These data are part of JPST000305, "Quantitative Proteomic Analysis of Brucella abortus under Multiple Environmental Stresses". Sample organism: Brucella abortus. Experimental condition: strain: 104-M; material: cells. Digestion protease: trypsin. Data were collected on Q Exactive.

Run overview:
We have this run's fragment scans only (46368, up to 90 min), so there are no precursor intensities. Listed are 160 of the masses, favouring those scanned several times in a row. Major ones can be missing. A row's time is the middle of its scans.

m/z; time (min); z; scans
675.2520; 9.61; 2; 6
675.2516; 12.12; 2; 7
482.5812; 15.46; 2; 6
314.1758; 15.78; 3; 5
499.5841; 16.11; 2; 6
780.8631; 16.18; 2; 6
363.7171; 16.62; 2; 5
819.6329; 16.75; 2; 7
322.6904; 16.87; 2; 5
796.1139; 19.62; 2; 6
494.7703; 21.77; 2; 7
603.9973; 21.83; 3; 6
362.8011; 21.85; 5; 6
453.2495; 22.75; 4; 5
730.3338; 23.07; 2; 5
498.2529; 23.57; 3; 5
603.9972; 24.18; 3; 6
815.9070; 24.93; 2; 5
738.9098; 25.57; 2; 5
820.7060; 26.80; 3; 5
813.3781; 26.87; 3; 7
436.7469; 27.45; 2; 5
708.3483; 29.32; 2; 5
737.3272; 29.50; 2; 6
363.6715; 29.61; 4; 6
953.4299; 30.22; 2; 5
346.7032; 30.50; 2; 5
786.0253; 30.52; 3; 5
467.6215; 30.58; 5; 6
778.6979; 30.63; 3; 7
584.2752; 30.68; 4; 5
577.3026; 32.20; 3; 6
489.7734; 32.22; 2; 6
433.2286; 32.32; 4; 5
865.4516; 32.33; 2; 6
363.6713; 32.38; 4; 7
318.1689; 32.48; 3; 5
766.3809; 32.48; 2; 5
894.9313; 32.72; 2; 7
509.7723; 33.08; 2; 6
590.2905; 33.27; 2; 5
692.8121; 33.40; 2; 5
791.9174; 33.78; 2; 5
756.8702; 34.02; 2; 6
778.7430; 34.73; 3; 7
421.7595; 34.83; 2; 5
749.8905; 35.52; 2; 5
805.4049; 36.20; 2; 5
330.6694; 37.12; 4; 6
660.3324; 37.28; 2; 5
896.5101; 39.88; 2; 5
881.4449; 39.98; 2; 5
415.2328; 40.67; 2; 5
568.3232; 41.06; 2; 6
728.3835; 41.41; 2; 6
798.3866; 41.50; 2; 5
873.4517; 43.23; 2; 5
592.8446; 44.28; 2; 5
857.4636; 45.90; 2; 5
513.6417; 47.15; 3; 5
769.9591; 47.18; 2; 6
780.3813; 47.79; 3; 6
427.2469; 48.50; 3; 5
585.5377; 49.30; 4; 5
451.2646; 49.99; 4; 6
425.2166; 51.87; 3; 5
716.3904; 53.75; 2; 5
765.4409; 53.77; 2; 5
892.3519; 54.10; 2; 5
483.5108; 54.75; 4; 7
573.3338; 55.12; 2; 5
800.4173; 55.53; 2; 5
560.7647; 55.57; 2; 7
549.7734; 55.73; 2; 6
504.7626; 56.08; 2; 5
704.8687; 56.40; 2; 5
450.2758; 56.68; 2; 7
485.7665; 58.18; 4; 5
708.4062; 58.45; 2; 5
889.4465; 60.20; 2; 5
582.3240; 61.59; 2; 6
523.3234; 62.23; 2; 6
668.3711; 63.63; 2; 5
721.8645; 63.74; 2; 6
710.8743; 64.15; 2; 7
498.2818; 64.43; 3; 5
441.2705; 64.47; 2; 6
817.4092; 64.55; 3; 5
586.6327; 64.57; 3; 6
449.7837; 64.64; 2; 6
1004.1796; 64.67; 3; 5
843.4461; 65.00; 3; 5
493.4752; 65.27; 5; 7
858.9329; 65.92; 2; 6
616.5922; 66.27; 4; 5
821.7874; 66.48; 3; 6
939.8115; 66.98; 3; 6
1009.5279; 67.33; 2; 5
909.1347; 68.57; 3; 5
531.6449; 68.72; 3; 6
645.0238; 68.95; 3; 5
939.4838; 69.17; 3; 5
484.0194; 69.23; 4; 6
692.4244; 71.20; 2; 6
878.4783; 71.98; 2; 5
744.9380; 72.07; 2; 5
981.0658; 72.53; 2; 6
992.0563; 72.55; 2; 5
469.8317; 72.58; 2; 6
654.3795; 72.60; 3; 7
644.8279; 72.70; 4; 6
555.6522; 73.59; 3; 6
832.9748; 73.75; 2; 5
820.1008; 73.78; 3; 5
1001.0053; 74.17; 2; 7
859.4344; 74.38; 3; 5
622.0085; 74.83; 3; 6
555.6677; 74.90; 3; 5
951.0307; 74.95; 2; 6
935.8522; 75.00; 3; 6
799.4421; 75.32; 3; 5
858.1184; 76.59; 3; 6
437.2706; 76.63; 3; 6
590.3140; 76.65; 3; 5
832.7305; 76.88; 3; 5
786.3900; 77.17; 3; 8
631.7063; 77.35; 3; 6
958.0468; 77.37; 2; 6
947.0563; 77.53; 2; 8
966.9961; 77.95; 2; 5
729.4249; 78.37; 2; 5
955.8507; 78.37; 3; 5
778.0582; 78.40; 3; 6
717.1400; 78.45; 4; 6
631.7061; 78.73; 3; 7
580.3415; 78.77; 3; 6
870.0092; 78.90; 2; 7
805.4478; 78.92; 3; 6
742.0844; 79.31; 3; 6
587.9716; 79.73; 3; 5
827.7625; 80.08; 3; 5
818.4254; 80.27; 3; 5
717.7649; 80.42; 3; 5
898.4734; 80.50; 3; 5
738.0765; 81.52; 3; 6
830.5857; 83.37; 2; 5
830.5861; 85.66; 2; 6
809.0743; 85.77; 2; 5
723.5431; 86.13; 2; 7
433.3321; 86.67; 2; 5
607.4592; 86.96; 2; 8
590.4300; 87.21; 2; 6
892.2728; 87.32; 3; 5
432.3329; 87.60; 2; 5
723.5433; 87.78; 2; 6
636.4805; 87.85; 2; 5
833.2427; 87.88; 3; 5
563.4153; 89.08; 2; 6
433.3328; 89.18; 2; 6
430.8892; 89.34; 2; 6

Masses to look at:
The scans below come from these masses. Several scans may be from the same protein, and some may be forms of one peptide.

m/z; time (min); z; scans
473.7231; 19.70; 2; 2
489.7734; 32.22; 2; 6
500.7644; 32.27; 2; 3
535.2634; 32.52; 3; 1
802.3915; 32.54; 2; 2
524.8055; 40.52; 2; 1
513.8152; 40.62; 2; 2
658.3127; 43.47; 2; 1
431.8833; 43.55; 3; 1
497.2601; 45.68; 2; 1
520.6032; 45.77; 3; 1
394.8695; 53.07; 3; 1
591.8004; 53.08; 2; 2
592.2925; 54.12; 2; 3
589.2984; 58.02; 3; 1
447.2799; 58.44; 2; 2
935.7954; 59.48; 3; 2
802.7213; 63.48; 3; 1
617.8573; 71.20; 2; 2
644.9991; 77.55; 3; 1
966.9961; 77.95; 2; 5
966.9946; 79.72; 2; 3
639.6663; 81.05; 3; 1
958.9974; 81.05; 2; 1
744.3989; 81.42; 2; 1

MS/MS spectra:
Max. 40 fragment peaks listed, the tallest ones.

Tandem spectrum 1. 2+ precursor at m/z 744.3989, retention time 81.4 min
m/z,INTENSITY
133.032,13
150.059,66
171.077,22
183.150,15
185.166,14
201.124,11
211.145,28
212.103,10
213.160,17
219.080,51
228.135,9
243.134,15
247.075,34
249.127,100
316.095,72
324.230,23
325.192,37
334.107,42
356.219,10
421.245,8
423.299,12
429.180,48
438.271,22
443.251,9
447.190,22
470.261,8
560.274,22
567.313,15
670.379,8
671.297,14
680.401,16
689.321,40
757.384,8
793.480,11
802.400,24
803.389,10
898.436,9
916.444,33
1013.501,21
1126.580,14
Peptide call: DMSLLEINPLIVM
ID confidence: 0.99
Fragment matches:
- 150.06: y1
- 183.15: int. PL-CO
- 185.17: int. IV-CO
- 201.12: int. SL
- 211.15: int. PL
- 212.10: int. NP
- 213.16: int. IV
- 219.08: a2
- 228.14: int. IN
- 243.13: int. LE
- 247.08: b2
- 249.13: y2
- 316.10: b3-H2O
- 324.23: int. PLI
- 334.11: b3
- 356.22: int. LLE
- 423.30: int. PLIV
- 429.18: b4-H2O
- 438.27: int. INPL
- 443.25: int. SLLE
- 447.19: b4
- 470.26: int. LEIN
- 560.27: b5
- 689.32: b6
- 802.40: b7
- 898.44: b8-H2O
- 916.44: b8
- 1013.50: b9
- 1126.58: b10

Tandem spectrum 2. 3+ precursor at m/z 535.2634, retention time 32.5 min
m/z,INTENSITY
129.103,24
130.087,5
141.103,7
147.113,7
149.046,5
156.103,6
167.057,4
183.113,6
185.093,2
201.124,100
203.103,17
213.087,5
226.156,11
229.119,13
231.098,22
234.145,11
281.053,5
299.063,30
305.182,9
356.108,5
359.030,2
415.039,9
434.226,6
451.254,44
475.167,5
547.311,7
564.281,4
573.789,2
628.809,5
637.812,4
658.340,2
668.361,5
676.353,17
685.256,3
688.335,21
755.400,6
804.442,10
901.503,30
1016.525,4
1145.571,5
Peptide call: DLTEEDPKEIEASK
ID confidence: 0.99
Fragment matches:
- 129.10: y1-H2O
- 130.09: y1-NH3
- 147.11: y1
- 185.09: int. DP-CO
- 201.12: a2
- 203.10: int. TE-CO
- 213.09: int. DP
- 226.16: int. PK
- 229.12: b2
- 231.10: int. TE
- 234.15: y2
- 305.18: y3
- 434.23: y4
- 451.25: y8 2+
- 475.17: int. TEED
- 547.31: y5
- 564.28: y10-H2O 2+
- 628.81: y11-H2O 2+
- 637.81: y11 2+
- 658.34: y6-H2O
- 668.36: int. PKEIEA
- 676.35: y6
- 688.34: y12 2+
- 804.44: y7
- 901.50: y8
- 1016.53: y9
- 1145.57: y10

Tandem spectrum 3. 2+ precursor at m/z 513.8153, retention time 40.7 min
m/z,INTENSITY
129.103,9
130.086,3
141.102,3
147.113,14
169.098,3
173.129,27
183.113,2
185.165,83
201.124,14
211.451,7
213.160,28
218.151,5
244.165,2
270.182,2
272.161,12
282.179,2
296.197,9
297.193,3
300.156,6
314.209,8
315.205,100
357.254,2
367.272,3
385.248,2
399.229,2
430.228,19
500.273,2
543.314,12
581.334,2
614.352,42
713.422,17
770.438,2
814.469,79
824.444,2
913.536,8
Peptide call: IVTVAIDPAK
ID confidence: 0.99
Fragment matches:
- 129.10: y1-H2O
- 130.09: y1-NH3
- 141.10: int. PA-CO
- 147.11: y1
- 169.10: int. PA
- 185.17: a2
- 201.12: y2-NH3
- 213.16: b2
- 218.15: y2
- 272.16: y5 2+
- 296.20: b3-H2O
- 297.19: y3-H2O
- 300.16: int. AID
- 314.21: b3
- 315.21: y3
- 385.25: int. TVAI
- 399.23: y8-NH3 2+
- 430.23: y4
- 543.31: y5
- 614.35: y6
- 713.42: y7
- 814.47: y8
- 913.54: y9

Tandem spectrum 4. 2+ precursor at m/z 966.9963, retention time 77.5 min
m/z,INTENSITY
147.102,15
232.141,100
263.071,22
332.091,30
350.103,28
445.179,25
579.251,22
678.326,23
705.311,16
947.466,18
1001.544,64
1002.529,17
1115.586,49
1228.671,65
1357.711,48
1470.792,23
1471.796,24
Peptide call: DM[Oxidation]SLLEINPLIVMTN[Deamidated]GR
ID confidence: 0.99
Fragment matches:
- 232.14: y2
- 263.07: b2
- 332.09: b3-H2O
- 350.10: b3
- 445.18: b4-H2O
- 579.25: y5
- 678.33: y6
- 705.31: b6
- 1001.54: y9
- 1115.59: y10
- 1228.67: y11
- 1357.71: y12
- 1470.79: y13
- 1471.80: y13 M+1

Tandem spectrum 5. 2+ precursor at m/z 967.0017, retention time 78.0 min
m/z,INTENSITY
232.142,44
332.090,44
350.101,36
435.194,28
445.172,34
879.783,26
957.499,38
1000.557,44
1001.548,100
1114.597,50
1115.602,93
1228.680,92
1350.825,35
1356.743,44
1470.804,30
The same precursor as scan 4 and at about the same time. Recurring here: that scan's b3, y2, y9, y10, y11 and y13.
Peptide call: DM[Oxidation]SLLEINPLIVMTN[Deamidated]GR
ID confidence: 0.50
Lower-ranked matches: DM[Oxidation]SLLEINPLIVMTNGR with an M+1 precursor (0.35); none of these (0.15)
Deamidation and a 13C precursor both add about 1 Da.
Fragment matches (top candidate):
- 232.14: y2
- 332.09: b3-H2O
- 350.10: b3
- 445.17: b4-H2O
- 1001.55: y9
- 1115.60: y10
- 1228.68: y11
- 1470.80: y13

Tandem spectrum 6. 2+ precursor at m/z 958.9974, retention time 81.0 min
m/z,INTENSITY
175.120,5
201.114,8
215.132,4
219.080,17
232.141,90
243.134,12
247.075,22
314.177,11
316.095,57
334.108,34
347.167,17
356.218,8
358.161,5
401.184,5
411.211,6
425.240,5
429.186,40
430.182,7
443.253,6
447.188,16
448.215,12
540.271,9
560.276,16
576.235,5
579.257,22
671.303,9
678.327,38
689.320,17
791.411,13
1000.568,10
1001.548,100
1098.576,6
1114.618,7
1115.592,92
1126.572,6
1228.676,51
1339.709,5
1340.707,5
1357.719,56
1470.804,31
Compared with scan 4, this peptide measures about 16.00 Da lighter. Shared peaks include scan 4's y2, y5, y6, y9, y10, y11, y12 and y13. Moved by the same mass: that scan's b2 to 247.08, b3 to 334.11, b6 to 689.32.
Peptide call: DMSLLEINPLIVMTN[Deamidated]GR
ID confidence: 0.99
Fragment matches:
- 175.12: y1
- 219.08: a2
- 232.14: y2
- 243.13: int. LE
- 247.08: b2
- 316.10: b3-H2O
- 334.11: b3
- 347.17: y3
- 356.22: int. LLE
- 429.19: b4-H2O
- 443.25: int. SLLE
- 447.19: b4
- 448.22: y4
- 560.28: b5
- 579.26: y5
- 671.30: b6-H2O
- 678.33: y6
- 689.32: b6
- 791.41: y7
- 1001.55: y9
- 1115.59: y10
- 1228.68: y11
- 1339.71: y12-H2O
- 1340.71: y12-H2O M+1
- 1357.72: y12
- 1470.80: y13

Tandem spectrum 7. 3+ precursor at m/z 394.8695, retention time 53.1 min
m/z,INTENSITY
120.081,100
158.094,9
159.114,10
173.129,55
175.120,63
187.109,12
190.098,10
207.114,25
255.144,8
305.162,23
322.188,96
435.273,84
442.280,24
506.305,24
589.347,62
Peptide call: VSFDNNALFR
ID confidence: 0.99
Fragment matches:
- 120.08: imm(F)
- 158.09: y1-NH3
- 159.11: a2
- 175.12: y1
- 187.11: b2
- 305.16: y2-NH3
- 322.19: y2
- 435.27: y3
- 506.31: y4

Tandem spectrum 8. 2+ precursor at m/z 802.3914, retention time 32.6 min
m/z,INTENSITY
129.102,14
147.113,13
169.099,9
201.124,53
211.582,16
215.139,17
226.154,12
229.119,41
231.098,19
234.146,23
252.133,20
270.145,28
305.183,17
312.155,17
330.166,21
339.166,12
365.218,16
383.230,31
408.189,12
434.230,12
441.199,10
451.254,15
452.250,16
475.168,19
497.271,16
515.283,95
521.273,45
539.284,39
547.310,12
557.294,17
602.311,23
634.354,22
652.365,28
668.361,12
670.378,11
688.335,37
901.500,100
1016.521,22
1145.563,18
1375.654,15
The same neutral mass as scan 2, at another charge and at about the same time. Shared peaks include that scan's y3, y4, y5, y8, y8 2+, y9, y10 and y12 2+.
Peptide call: DLTEEDPKEIEASK
ID confidence: 0.99
Fragment matches:
- 129.10: y1-H2O
- 147.11: y1
- 201.12: a2
- 215.14: int. LT
- 226.15: int. PK
- 229.12: b2
- 231.10: int. TE
- 234.15: y2
- 305.18: y3
- 312.16: b3-H2O
- 330.17: b3
- 434.23: y4
- 441.20: b4-H2O
- 451.25: y8 2+
- 475.17: int. TEED
- 547.31: y5
- 668.36: int. PKEIEA
- 688.34: y12 2+
- 901.50: y8
- 1016.52: y9
- 1145.56: y10
- 1375.65: y12

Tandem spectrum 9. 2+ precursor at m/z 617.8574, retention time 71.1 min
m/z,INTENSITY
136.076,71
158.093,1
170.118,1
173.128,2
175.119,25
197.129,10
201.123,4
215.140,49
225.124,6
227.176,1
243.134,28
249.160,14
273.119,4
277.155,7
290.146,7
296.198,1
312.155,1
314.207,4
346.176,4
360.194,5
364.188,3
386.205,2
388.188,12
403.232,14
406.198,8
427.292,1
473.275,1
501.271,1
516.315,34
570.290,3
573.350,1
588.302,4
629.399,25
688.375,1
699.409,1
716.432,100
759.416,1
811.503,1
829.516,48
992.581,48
Peptide call: ELYLSILIDR
ID confidence: 0.99
Fragment matches:
- 136.08: imm(Y)
- 158.09: y1-NH3
- 173.13: int. LS-CO
- 175.12: y1
- 201.12: int. LS
- 215.14: a2
- 225.12: b2-H2O
- 227.18: int. IL
- 243.13: b2
- 249.16: int. LY-CO
- 273.12: y2-NH3
- 277.16: int. LY
- 290.15: y2
- 296.20: int. LSI-H2O
- 314.21: int. LSI
- 346.18: int. YLS-H2O
- 364.19: int. YLS
- 386.21: y3-NH3
- 388.19: b3-H2O
- 403.23: y3
- 406.20: b3
- 427.29: int. LSIL
- 501.27: b4-H2O
- 516.32: y4
- 588.30: b5-H2O
- 629.40: y5
- 699.41: y6-NH3
- 716.43: y6
- 811.50: y7-H2O
- 829.52: y7
- 992.58: y8

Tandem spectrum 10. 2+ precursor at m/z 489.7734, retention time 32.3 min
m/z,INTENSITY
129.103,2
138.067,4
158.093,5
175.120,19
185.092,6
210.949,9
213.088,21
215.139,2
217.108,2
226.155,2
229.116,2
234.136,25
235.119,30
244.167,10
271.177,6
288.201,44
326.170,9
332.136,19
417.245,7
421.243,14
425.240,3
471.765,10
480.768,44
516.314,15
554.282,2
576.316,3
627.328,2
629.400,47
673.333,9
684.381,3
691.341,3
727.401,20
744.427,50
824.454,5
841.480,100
Peptide call: HPDIVELR
ID confidence: 0.99
Fragment matches:
- 158.09: y1-NH3
- 175.12: y1
- 185.09: int. PD-CO
- 213.09: int. PD
- 217.11: b2-H2O
- 229.12: int. DI
- 235.12: b2
- 271.18: y2-NH3
- 288.20: y2
- 326.17: int. PDI
- 332.14: b3-H2O
- 417.25: y3
- 421.24: y7 2+
- 425.24: int. PDIV
- 480.77: precursor-H2O 2+
- 516.31: y4
- 554.28: int. PDIVE
- 629.40: y5
- 673.33: b6-H2O
- 691.34: b6
- 727.40: y6-NH3
- 744.43: y6
- 824.45: y7-NH3
- 841.48: y7

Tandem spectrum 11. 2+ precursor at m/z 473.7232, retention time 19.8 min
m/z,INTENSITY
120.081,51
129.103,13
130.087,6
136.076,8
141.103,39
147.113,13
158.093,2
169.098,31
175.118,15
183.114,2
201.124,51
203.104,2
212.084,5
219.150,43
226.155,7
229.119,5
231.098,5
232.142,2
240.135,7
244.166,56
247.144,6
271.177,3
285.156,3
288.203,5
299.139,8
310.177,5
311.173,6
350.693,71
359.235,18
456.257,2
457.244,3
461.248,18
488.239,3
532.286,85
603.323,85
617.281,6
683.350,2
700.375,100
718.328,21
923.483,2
Relative to scan 8, this peptide measures about 657.34 Da lighter. The peaks in common include that scan's b2 and y1. Moved by the same mass: scan 8's y8 to 244.17 (y2 here), y10 to 488.24 (y4 here), y12 to 718.33 (y6 here).
Peptide call: DLTEEDPK
ID confidence: 0.99
Fragment matches:
- 129.10: y1-H2O
- 130.09: y1-NH3
- 147.11: y1
- 201.12: a2
- 226.16: y2-H2O
- 229.12: b2
- 244.17: y2
- 488.24: y4
- 617.28: y5
- 718.33: y6
Likely interfering peptide: FVPAAGQTR (2+), giving y1 175.12, b2 247.14, y4 461.25, y5 532.29, y6 603.32, y7 700.38

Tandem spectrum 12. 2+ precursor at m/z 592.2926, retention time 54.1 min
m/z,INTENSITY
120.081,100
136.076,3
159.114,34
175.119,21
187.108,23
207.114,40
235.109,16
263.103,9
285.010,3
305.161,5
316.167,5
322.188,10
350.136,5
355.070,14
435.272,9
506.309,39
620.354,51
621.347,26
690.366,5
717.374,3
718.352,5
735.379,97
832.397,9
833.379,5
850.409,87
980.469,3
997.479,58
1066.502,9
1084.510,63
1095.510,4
Relative to scan 7, the neutral mass is about 0.98 Da heavier. Recurring here: scan 7's b2, y1, y2, y3 and y4.
Peptide call: VSFDNN[Deamidated]ALFR
ID confidence: 0.65
Lower-ranked matches: VSFDN[Deamidated]NALFR (0.35)
The doubt is over which residue is modified.
Fragment matches (top candidate):
- 120.08: imm(F)
- 159.11: a2
- 175.12: y1
- 187.11: b2
- 207.11: int. SF-CO
- 235.11: int. SF
- 263.10: int. FD
- 305.16: y2-NH3
- 316.17: b3-H2O
- 322.19: y2
- 350.14: int. SFD
- 435.27: y3
- 506.31: y4
- 718.35: y6-NH3
- 735.38: y6
- 832.40: y7-H2O
- 833.38: y7-NH3
- 850.41: y7
- 997.48: y8
- 1066.50: y9-H2O
- 1084.51: y9

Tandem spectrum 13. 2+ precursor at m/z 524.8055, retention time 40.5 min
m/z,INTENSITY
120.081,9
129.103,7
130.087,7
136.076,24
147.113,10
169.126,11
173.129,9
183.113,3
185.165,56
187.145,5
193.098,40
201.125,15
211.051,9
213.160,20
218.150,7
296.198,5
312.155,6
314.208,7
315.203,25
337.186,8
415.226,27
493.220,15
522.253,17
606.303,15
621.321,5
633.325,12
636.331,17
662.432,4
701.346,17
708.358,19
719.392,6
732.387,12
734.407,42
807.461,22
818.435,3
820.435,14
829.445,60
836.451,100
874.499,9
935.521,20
Relative to scan 3, the neutral mass is about 21.98 Da heavier. The peaks in common include that scan's b2, b3, y1, y2 and y3. Moved by the same mass: that scan's y6 to 636.33, y8 to 836.45, y9 to 935.52.
Peptide call: IVTVAIDPAK, carrying a sodium ion in place of a proton (+21.982 Da) at an undetermined site
ID confidence: 0.90
Fragment matches:
- 129.10: y1-H2O
- 130.09: y1-NH3
- 147.11: y1
- 185.17: a2
- 201.13: y2-NH3
- 213.16: b2
- 218.15: y2
- 296.20: b3-H2O
- 314.21: b3
- 315.20: y3
- 636.33: y6
- 734.41: b7
- 818.44: y8-H2O
- 836.45: y8
- 935.52: y9

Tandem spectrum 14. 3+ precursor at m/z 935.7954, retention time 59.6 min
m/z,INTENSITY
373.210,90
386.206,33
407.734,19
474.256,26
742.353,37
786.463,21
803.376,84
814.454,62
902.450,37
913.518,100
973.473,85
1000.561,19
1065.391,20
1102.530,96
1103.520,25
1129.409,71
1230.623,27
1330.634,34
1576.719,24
Peptide call: SVGRPAFVVSTEGGMDIEAVAEETPEK
ID confidence: 0.90
Fragment matches:
- 373.21: y3
- 407.73: b8 2+
- 474.26: y4
- 786.46: a8
- 803.38: y7
- 814.45: b8
- 902.45: y8
- 913.52: b9
- 973.47: y9
- 1000.56: b10
- 1102.53: y10
- 1230.62: b12
- 1330.63: y12

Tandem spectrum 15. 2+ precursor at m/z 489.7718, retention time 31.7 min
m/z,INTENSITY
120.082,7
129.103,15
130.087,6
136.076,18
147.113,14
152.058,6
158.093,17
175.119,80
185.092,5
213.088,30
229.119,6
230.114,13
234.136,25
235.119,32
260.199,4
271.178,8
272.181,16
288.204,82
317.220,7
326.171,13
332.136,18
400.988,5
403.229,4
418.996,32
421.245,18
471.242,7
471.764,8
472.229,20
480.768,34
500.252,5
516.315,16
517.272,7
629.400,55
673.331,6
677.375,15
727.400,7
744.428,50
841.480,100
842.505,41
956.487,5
Same precursor as scan 10. Recurring here: that scan's b2, y1, y2, y4, y5, y6, y7 and y7 2+.
Peptide call: HPDIVELR
ID confidence: 0.99
Fragment matches:
- 158.09: y1-NH3
- 175.12: y1
- 185.09: int. PD-CO
- 213.09: int. PD
- 229.12: int. DI
- 235.12: b2
- 271.18: y2-NH3
- 288.20: y2
- 326.17: int. PDI
- 332.14: b3-H2O
- 421.25: y7 2+
- 480.77: precursor-H2O 2+
- 516.32: y4
- 629.40: y5
- 673.33: b6-H2O
- 727.40: y6-NH3
- 744.43: y6
- 841.48: y7

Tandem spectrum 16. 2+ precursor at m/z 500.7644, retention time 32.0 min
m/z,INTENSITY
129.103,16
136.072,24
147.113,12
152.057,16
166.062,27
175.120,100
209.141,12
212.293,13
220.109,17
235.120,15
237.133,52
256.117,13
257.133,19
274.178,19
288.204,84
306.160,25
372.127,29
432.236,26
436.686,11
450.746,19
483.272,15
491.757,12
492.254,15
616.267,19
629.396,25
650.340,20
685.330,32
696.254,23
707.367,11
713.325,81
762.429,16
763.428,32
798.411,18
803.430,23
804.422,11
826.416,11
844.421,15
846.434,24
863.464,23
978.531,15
Compared with scan 10, this peptide measures about 21.98 Da heavier. Shared peaks include that scan's b2, y1, y2 and y5. Shifted by that mass, divided by the ion's charge: that scan's b6 to 713.33, y7 to 863.46, y7 2+ to 432.24.
Peptide call: HPDIVELR and a sodium ion in place of a proton (+21.982 Da), position not fixed by the fragments
ID confidence: 0.90
Fragment matches:
- 175.12: y1
- 235.12: b2
- 288.20: y2
- 372.13: b3
- 432.24: y7 2+
- 491.76: precursor-H2O 2+
- 492.25: precursor-NH3 2+
- 629.40: y5
- 685.33: a6
- 713.33: b6
- 798.41: a7
- 826.42: b7
- 846.43: y7-NH3
- 863.46: y7

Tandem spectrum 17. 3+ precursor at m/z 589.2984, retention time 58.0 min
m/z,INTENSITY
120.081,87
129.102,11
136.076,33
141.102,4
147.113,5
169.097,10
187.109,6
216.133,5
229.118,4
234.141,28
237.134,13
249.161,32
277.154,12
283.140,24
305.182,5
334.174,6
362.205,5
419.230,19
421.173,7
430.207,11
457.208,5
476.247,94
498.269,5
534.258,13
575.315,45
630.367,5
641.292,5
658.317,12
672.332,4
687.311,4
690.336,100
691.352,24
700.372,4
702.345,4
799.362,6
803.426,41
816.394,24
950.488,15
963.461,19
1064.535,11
Peptide call: LYGAEPANFLDVGGGASK
ID confidence: 0.99
Fragment matches:
- 120.08: imm(F)
- 129.10: y1-H2O
- 136.08: imm(Y)
- 141.10: int. PA-CO
- 147.11: y1
- 169.10: int. PA
- 216.13: y2-H2O
- 229.12: int. LD
- 234.14: y2
- 249.16: a2
- 277.15: b2
- 283.14: int. PAN
- 305.18: y3
- 334.17: b3
- 362.21: y4
- 419.23: y5
- 421.17: int. YGAE
- 430.21: int. PANF
- 476.25: y6
- 534.26: b5
- 575.32: y7
- 658.32: int. PANFLD
- 672.33: y8-H2O
- 690.34: y8
- 702.35: b7
- 799.36: b8-NH3
- 803.43: y9
- 816.39: b8
- 950.49: y10
- 963.46: b9
- 1064.54: y11

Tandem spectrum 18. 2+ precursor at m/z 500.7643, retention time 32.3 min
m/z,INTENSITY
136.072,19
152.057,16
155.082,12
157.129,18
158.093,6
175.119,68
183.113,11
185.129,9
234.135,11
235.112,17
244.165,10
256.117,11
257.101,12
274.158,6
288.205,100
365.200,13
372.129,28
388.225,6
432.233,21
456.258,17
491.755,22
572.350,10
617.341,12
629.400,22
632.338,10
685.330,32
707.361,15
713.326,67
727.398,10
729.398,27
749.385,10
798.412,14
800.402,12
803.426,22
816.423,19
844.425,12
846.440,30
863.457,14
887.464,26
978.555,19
The same precursor as scan 16 and at about the same time. Shared peaks include scan 16's b3, b6, y1, y2, y5, y7 and y7 2+.
Peptide call: HPDIVELR with a sodium ion in place of a proton (+21.982 Da); the site is not settled
ID confidence: 0.90
Fragment matches:
- 158.09: y1-NH3
- 175.12: y1
- 288.21: y2
- 372.13: b3
- 432.23: y7 2+
- 491.76: precursor-H2O 2+
- 629.40: y5
- 685.33: a6
- 713.33: b6
- 749.39: y6-NH3
- 846.44: y7-NH3
- 863.46: y7

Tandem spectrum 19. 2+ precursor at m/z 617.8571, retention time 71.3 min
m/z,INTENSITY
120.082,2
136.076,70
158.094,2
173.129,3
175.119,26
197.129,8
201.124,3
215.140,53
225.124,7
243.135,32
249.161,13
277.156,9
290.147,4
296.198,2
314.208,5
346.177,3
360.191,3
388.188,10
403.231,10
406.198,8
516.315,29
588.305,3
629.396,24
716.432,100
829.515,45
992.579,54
Same precursor as scan 9 and at about the same time. Recurring here: scan 9's y1, y2, y3, y4, y5, y6, y7 and y8.
Peptide call: ELYLSILIDR
ID confidence: 0.99
Fragment matches:
- 136.08: imm(Y)
- 158.09: y1-NH3
- 173.13: int. LS-CO
- 175.12: y1
- 201.12: int. LS
- 215.14: a2
- 225.12: b2-H2O
- 243.14: b2
- 249.16: int. LY-CO
- 277.16: int. LY
- 290.15: y2
- 296.20: int. LSI-H2O
- 314.21: int. LSI
- 388.19: b3-H2O
- 403.23: y3
- 406.20: b3
- 516.32: y4
- 588.31: b5-H2O
- 629.40: y5
- 716.43: y6
- 829.52: y7
- 992.58: y8

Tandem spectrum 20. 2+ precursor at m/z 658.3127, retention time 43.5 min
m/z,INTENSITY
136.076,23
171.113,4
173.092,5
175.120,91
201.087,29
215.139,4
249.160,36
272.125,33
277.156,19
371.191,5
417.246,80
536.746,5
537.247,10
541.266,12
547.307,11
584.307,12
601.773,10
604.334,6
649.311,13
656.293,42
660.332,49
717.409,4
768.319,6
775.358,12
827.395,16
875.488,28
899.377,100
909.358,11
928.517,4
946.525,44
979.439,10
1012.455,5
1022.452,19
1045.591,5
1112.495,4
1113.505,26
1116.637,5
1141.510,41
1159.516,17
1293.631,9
Peptide call: LYIEDGADIER, carrying a sodium ion in place of a proton (+21.982 Da) at an undetermined site
ID confidence: 0.90
Fragment matches:
- 136.08: imm(Y)
- 175.12: y1
- 249.16: a2
- 277.16: b2
- 417.25: y3
- 541.27: b4
- 601.77: y10 2+
- 649.31: precursor-H2O 2+
- 656.29: b5
- 660.33: y6
- 775.36: y7
- 899.38: b8
- 909.36: y8-NH3
- 1012.46: b9
- 1022.45: y9-NH3
- 1113.51: a10
- 1141.51: b10

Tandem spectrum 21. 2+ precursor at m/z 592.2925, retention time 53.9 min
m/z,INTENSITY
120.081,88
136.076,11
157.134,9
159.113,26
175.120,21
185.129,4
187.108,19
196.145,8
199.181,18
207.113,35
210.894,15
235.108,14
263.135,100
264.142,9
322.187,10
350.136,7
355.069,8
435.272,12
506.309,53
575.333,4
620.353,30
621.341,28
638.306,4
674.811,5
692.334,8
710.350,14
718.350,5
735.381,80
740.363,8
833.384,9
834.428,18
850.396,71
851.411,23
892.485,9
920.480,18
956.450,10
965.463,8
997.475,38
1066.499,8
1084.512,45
Relative to scan 7, the neutral mass is about 0.98 Da heavier. Recurring here: that scan's b2, y1, y2, y3 and y4.
Peptide call: VSFDNN[Deamidated]ALFR
ID confidence: 0.80
Lower-ranked matches: VSFDN[Deamidated]NALFR (0.20)
The doubt is over which residue is modified.
Fragment matches (top candidate):
- 120.08: imm(F)
- 157.13: int. AL-CO
- 159.11: a2
- 175.12: y1
- 185.13: int. AL
- 187.11: b2
- 207.11: int. SF-CO
- 235.11: int. SF
- 322.19: y2
- 350.14: int. SFD
- 435.27: y3
- 506.31: y4
- 621.34: y5
- 718.35: y6-NH3
- 735.38: y6
- 833.38: y7-NH3
- 997.48: y8
- 1066.50: y9-H2O
- 1084.51: y9

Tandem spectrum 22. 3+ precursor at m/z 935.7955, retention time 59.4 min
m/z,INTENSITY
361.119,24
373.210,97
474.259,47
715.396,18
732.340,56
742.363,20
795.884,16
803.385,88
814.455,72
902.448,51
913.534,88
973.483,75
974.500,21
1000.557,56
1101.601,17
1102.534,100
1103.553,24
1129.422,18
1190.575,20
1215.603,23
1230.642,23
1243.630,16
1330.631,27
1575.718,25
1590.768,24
The same precursor as scan 14 and at about the same time. The peaks in common include scan 14's b12, y3, y4, y7, y8, y9, y10 and y12.
Peptide call: SVGRPAFVVSTEGGMDIEAVAEETPEK
ID confidence: 0.99
Fragment matches:
- 361.12: int. GGMD
- 373.21: y3
- 474.26: y4
- 715.40: b7
- 732.34: y6
- 795.88: b16 2+
- 803.39: y7
- 814.46: b8
- 902.45: y8
- 913.53: b9
- 973.48: y9
- 1000.56: b10
- 1101.60: b11
- 1102.53: y10
- 1215.60: y11
- 1230.64: b12
- 1330.63: y12
- 1575.72: y15
- 1590.77: b16

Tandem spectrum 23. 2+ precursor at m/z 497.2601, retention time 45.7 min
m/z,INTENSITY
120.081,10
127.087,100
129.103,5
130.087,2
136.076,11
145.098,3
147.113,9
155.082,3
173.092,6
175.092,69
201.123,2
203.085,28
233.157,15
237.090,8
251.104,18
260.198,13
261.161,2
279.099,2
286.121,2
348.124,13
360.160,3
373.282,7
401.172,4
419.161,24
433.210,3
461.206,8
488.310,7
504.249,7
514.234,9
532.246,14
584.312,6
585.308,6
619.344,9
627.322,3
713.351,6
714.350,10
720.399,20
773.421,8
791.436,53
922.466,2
Peptide call: AMATMDIIK
ID confidence: 0.99
Fragment matches:
- 129.10: y1-H2O
- 130.09: y1-NH3
- 145.10: int. AT-CO
- 147.11: y1
- 155.08: int. AT-H2O
- 173.09: int. AT
- 175.09: a2
- 203.09: b2
- 260.20: y2
- 348.12: int. TMD
- 360.16: int. MDI
- 373.28: y3
- 419.16: int. ATMD
- 461.21: int. TMDI
- 488.31: y4
- 619.34: y5
- 720.40: y6
- 773.42: y7-H2O
- 791.44: y7

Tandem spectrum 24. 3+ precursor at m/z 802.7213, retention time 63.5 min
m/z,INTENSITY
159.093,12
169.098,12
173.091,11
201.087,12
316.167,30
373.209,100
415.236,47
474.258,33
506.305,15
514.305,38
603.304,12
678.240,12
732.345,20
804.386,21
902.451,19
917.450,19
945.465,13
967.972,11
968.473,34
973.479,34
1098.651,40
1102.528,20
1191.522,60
Relative to scan 14, the neutral mass is about 399.22 Da lighter. Shared peaks include scan 14's y3, y4, y8, y9 and y10. Moved by the same mass: that scan's b8 to 415.24 (b4 here), b9 to 514.31 (b5 here).
Peptide call: PAFVVSTEGGMDIEAVAEETPEK
ID confidence: 0.99
Fragment matches:
- 169.10: b2
- 173.09: int. EA-CO
- 201.09: int. EA
- 316.17: b3
- 373.21: y3
- 415.24: b4
- 474.26: y4
- 514.31: b5
- 603.30: y5
- 732.35: y6
- 902.45: y8
- 945.47: b10
- 973.48: y9
- 1102.53: y10

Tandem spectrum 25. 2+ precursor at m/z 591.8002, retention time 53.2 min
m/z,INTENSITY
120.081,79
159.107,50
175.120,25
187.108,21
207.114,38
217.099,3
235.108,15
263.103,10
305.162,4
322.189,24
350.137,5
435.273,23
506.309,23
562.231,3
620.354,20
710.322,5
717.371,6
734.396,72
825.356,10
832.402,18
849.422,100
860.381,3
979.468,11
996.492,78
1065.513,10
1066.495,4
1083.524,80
Same neutral mass as scan 7, at another charge and at about the same time. The peaks in common include scan 7's b2, y1, y2, y3 and y4.
Peptide call: VSFDNNALFR
ID confidence: 0.99
Fragment matches:
- 120.08: imm(F)
- 175.12: y1
- 187.11: b2
- 207.11: int. SF-CO
- 217.10: int. SF-H2O
- 235.11: int. SF
- 263.10: int. FD
- 305.16: y2-NH3
- 322.19: y2
- 350.14: int. SFD
- 435.27: y3
- 506.31: y4
- 620.35: y5
- 717.37: y6-NH3
- 734.40: y6
- 832.40: y7-NH3
- 849.42: y7
- 979.47: y8-NH3
- 996.49: y8
- 1065.51: y9-H2O
- 1066.50: y9-NH3
- 1083.52: y9

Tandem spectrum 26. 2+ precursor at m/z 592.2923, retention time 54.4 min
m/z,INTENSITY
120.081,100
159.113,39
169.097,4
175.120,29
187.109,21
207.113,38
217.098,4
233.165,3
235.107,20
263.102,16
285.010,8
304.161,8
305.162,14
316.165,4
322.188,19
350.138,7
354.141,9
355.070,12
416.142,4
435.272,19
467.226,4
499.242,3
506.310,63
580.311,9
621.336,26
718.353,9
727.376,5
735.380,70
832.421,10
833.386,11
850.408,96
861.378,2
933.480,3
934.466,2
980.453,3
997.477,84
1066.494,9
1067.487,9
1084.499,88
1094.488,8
Relative to scan 7, the neutral mass is about 0.98 Da heavier. The peaks in common include that scan's b2, y1, y2, y3 and y4.
Peptide call: VSFDNN[Deamidated]ALFR
ID confidence: 0.99
Fragment matches:
- 120.08: imm(F)
- 159.11: a2
- 169.10: b2-H2O
- 175.12: y1
- 187.11: b2
- 207.11: int. SF-CO
- 217.10: int. SF-H2O
- 235.11: int. SF
- 263.10: int. FD
- 305.16: y2-NH3
- 316.17: b3-H2O
- 322.19: y2
- 350.14: int. SFD
- 416.14: int. DNN[Deamidated]A
- 435.27: y3
- 499.24: y8 2+
- 506.31: y4
- 621.34: y5
- 718.35: y6-NH3
- 735.38: y6
- 833.39: y7-NH3
- 850.41: y7
- 980.45: y8-NH3
- 997.48: y8
- 1066.49: y9-H2O
- 1067.49: y9-NH3

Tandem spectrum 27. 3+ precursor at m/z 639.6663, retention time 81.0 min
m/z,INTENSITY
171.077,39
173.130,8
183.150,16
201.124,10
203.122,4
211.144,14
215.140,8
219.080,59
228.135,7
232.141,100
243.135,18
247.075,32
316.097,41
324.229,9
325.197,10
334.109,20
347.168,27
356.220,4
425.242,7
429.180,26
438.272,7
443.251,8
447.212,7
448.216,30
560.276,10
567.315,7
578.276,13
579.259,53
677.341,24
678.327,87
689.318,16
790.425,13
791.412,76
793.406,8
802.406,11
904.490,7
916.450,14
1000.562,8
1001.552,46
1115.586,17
The same neutral mass as scan 6, at another charge and at about the same time. Recurring here: scan 6's y2, y3, y4, y5, y6, y7, y9 and y10.
Peptide call: DMSLLEINPLIVMTN[Deamidated]GR
ID confidence: 0.99
Fragment matches:
- 173.13: int. SL-CO
- 183.15: int. PL-CO
- 201.12: int. SL
- 211.14: int. PL
- 215.14: int. LE-CO
- 219.08: a2
- 228.14: int. IN
- 232.14: y2
- 243.14: int. LE
- 247.08: b2
- 316.10: b3-H2O
- 324.23: int. PLI
- 334.11: b3
- 347.17: y3
- 356.22: int. LLE
- 429.18: b4-H2O
- 438.27: int. INPL
- 443.25: int. SLLE
- 448.22: y4
- 560.28: b5
- 579.26: y5
- 678.33: y6
- 689.32: b6
- 791.41: y7
- 802.41: b7
- 904.49: y8
- 916.45: b8
- 1001.55: y9
- 1115.59: y10

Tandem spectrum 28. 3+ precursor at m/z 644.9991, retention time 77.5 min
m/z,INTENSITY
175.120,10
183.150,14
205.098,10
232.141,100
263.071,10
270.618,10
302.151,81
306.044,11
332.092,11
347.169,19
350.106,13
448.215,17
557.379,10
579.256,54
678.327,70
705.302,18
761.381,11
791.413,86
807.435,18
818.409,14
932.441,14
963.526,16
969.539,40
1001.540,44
Same neutral mass as scan 4, in a different charge state and at about the same time. Recurring here: that scan's b2, b3, y2, y5, y6 and y9.
Peptide call: DM[Oxidation]SLLEINPLIVMTN[Deamidated]GR
ID confidence: 0.99
Fragment matches:
- 175.12: y1
- 232.14: y2
- 263.07: b2
- 332.09: b3-H2O
- 347.17: y3
- 350.11: b3
- 448.22: y4
- 579.26: y5
- 678.33: y6
- 791.41: y7
- 818.41: b7
- 932.44: b8
- 1001.54: y9

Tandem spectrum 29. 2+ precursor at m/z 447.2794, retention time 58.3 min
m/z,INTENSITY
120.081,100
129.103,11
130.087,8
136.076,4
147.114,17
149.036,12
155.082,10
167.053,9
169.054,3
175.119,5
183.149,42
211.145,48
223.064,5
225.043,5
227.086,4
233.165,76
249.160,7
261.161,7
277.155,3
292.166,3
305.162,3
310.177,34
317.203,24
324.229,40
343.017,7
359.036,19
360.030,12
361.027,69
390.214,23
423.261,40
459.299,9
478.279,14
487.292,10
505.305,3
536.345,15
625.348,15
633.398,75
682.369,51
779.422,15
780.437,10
Peptide call: LFPILYK
ID confidence: 0.99
Fragment matches:
- 120.08: imm(F)
- 129.10: y1-H2O
- 130.09: y1-NH3
- 136.08: imm(Y)
- 147.11: y1
- 183.15: int. PI-CO
- 211.15: int. PI
- 233.17: a2
- 249.16: int. LY-CO
- 261.16: b2
- 277.16: int. LY
- 292.17: y2-H2O
- 310.18: y2
- 317.20: y5 2+
- 324.23: int. PIL
- 423.26: y3
- 487.29: int. PILY
- 536.35: y4
- 633.40: y5

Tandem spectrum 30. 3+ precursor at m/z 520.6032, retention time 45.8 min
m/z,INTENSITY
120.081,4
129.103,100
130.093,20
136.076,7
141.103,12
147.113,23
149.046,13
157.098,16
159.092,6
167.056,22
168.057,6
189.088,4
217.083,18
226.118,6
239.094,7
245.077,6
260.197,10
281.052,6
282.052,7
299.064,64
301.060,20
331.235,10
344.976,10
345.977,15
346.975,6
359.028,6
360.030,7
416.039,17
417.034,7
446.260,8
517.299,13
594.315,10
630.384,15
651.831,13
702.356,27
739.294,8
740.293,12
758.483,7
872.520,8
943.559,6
Peptide call: GVTDEDANKLADALK
ID confidence: 0.99
Fragment matches:
- 129.10: a2
- 147.11: y1
- 157.10: b2
- 189.09: int. TD-CO
- 217.08: int. TD
- 245.08: int. DE
- 260.20: y2
- 331.24: y3
- 446.26: y4
- 517.30: y5
- 594.32: y11 2+
- 630.38: y6
- 651.83: y12 2+
- 702.36: y13 2+
- 758.48: y7
- 872.52: y8
- 943.56: y9

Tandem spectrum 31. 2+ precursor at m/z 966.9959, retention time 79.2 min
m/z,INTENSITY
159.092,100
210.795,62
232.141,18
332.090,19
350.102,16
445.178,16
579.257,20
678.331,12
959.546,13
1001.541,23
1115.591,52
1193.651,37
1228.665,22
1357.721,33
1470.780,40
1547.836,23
The same precursor as scan 4, but 2 min later. The peaks in common include scan 4's y2, y5, y6, y9, y10, y11, y12 and y13.
Peptide call: DM[Oxidation]SLLEINPLIVMTN[Deamidated]GR
ID confidence: 0.95
Fragment matches:
- 232.14: y2
- 332.09: b3-H2O
- 350.10: b3
- 445.18: b4-H2O
- 579.26: y5
- 678.33: y6
- 1001.54: y9
- 1115.59: y10
- 1228.67: y11
- 1357.72: y12
- 1470.78: y13

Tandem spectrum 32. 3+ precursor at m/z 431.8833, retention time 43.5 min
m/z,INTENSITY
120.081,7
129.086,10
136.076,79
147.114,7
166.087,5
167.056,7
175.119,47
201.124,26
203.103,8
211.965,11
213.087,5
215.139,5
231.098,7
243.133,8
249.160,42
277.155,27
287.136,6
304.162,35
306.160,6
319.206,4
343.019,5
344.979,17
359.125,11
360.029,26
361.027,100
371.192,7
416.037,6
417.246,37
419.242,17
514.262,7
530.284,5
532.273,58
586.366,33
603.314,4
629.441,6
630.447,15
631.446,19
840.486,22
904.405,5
Against scan 20, the neutral mass is about 21.98 Da lighter. The peaks in common include scan 20's b2, y1 and y3.
Peptide call: LYIEDGADIER
ID confidence: 0.99
Fragment matches:
- 136.08: imm(Y)
- 175.12: y1
- 215.14: int. IE-CO
- 243.13: int. IE
- 249.16: a2
- 277.16: b2
- 287.14: y2-NH3
- 304.16: y2
- 417.25: y3
- 514.26: y4-H2O
- 532.27: y4
- 603.31: y5
- 904.41: y8

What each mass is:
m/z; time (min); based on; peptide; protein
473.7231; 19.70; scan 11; DLTEEDPK; sucC
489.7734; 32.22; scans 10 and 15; HPDIVELR; sucC
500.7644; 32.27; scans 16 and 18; HPDIVELR, carrying a sodium ion in place of a proton (+21.982 Da) at an undetermined site; sucC
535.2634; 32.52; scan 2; DLTEEDPKEIEASK; sucC
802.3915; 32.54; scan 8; DLTEEDPKEIEASK; sucC
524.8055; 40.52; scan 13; IVTVAIDPAK plus a sodium ion in place of a proton (+21.982 Da), site not determined; sucC
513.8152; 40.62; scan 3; IVTVAIDPAK; sucC
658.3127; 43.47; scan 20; LYIEDGADIER + a sodium ion in place of a proton (+21.982 Da) (site open); sucC
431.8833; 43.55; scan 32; LYIEDGADIER; sucC
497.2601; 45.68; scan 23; AMATMDIIK; sucC
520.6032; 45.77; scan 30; GVTDEDANKLADALK; sucC
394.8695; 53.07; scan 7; VSFDNNALFR; sucC
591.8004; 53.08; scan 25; VSFDNNALFR; sucC
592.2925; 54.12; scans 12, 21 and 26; VSFDNN[Deamidated]ALFR; sucC
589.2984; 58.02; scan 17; LYGAEPANFLDVGGGASK; sucC
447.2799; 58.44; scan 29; LFPILYK; sucC
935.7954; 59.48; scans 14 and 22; SVGRPAFVVSTEGGMDIEAVAEETPEK; sucC
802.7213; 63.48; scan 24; PAFVVSTEGGMDIEAVAEETPEK; sucC
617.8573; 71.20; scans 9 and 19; ELYLSILIDR; sucC
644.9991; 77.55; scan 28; DM[Oxidation]SLLEINPLIVMTN[Deamidated]GR; sucC
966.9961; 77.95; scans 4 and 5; DM[Oxidation]SLLEINPLIVMTN[Deamidated]GR; sucC
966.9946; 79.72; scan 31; DM[Oxidation]SLLEINPLIVMTN[Deamidated]GR; sucC
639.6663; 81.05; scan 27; DMSLLEINPLIVMTN[Deamidated]GR; sucC
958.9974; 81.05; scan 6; DMSLLEINPLIVMTN[Deamidated]GR; sucC
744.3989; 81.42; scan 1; DMSLLEINPLIVM; sucC

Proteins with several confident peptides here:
- Scans 1, 2, 3, 4, 5, 6, 7, 8, 9, 10, 11, 12, 13, 14, 15, 16, 17, 18, 19, 20, 21, 22, 23, 24, 25, 26, 27, 28, 29, 30, 31 and 32: 15 peptides of Succinate--CoA ligase [ADP-forming] subunit beta (sucC, Q57AX2). These scans cover residues 106-178, 190-196, 202-218, 226-257 and 279-305 of its 398 residues.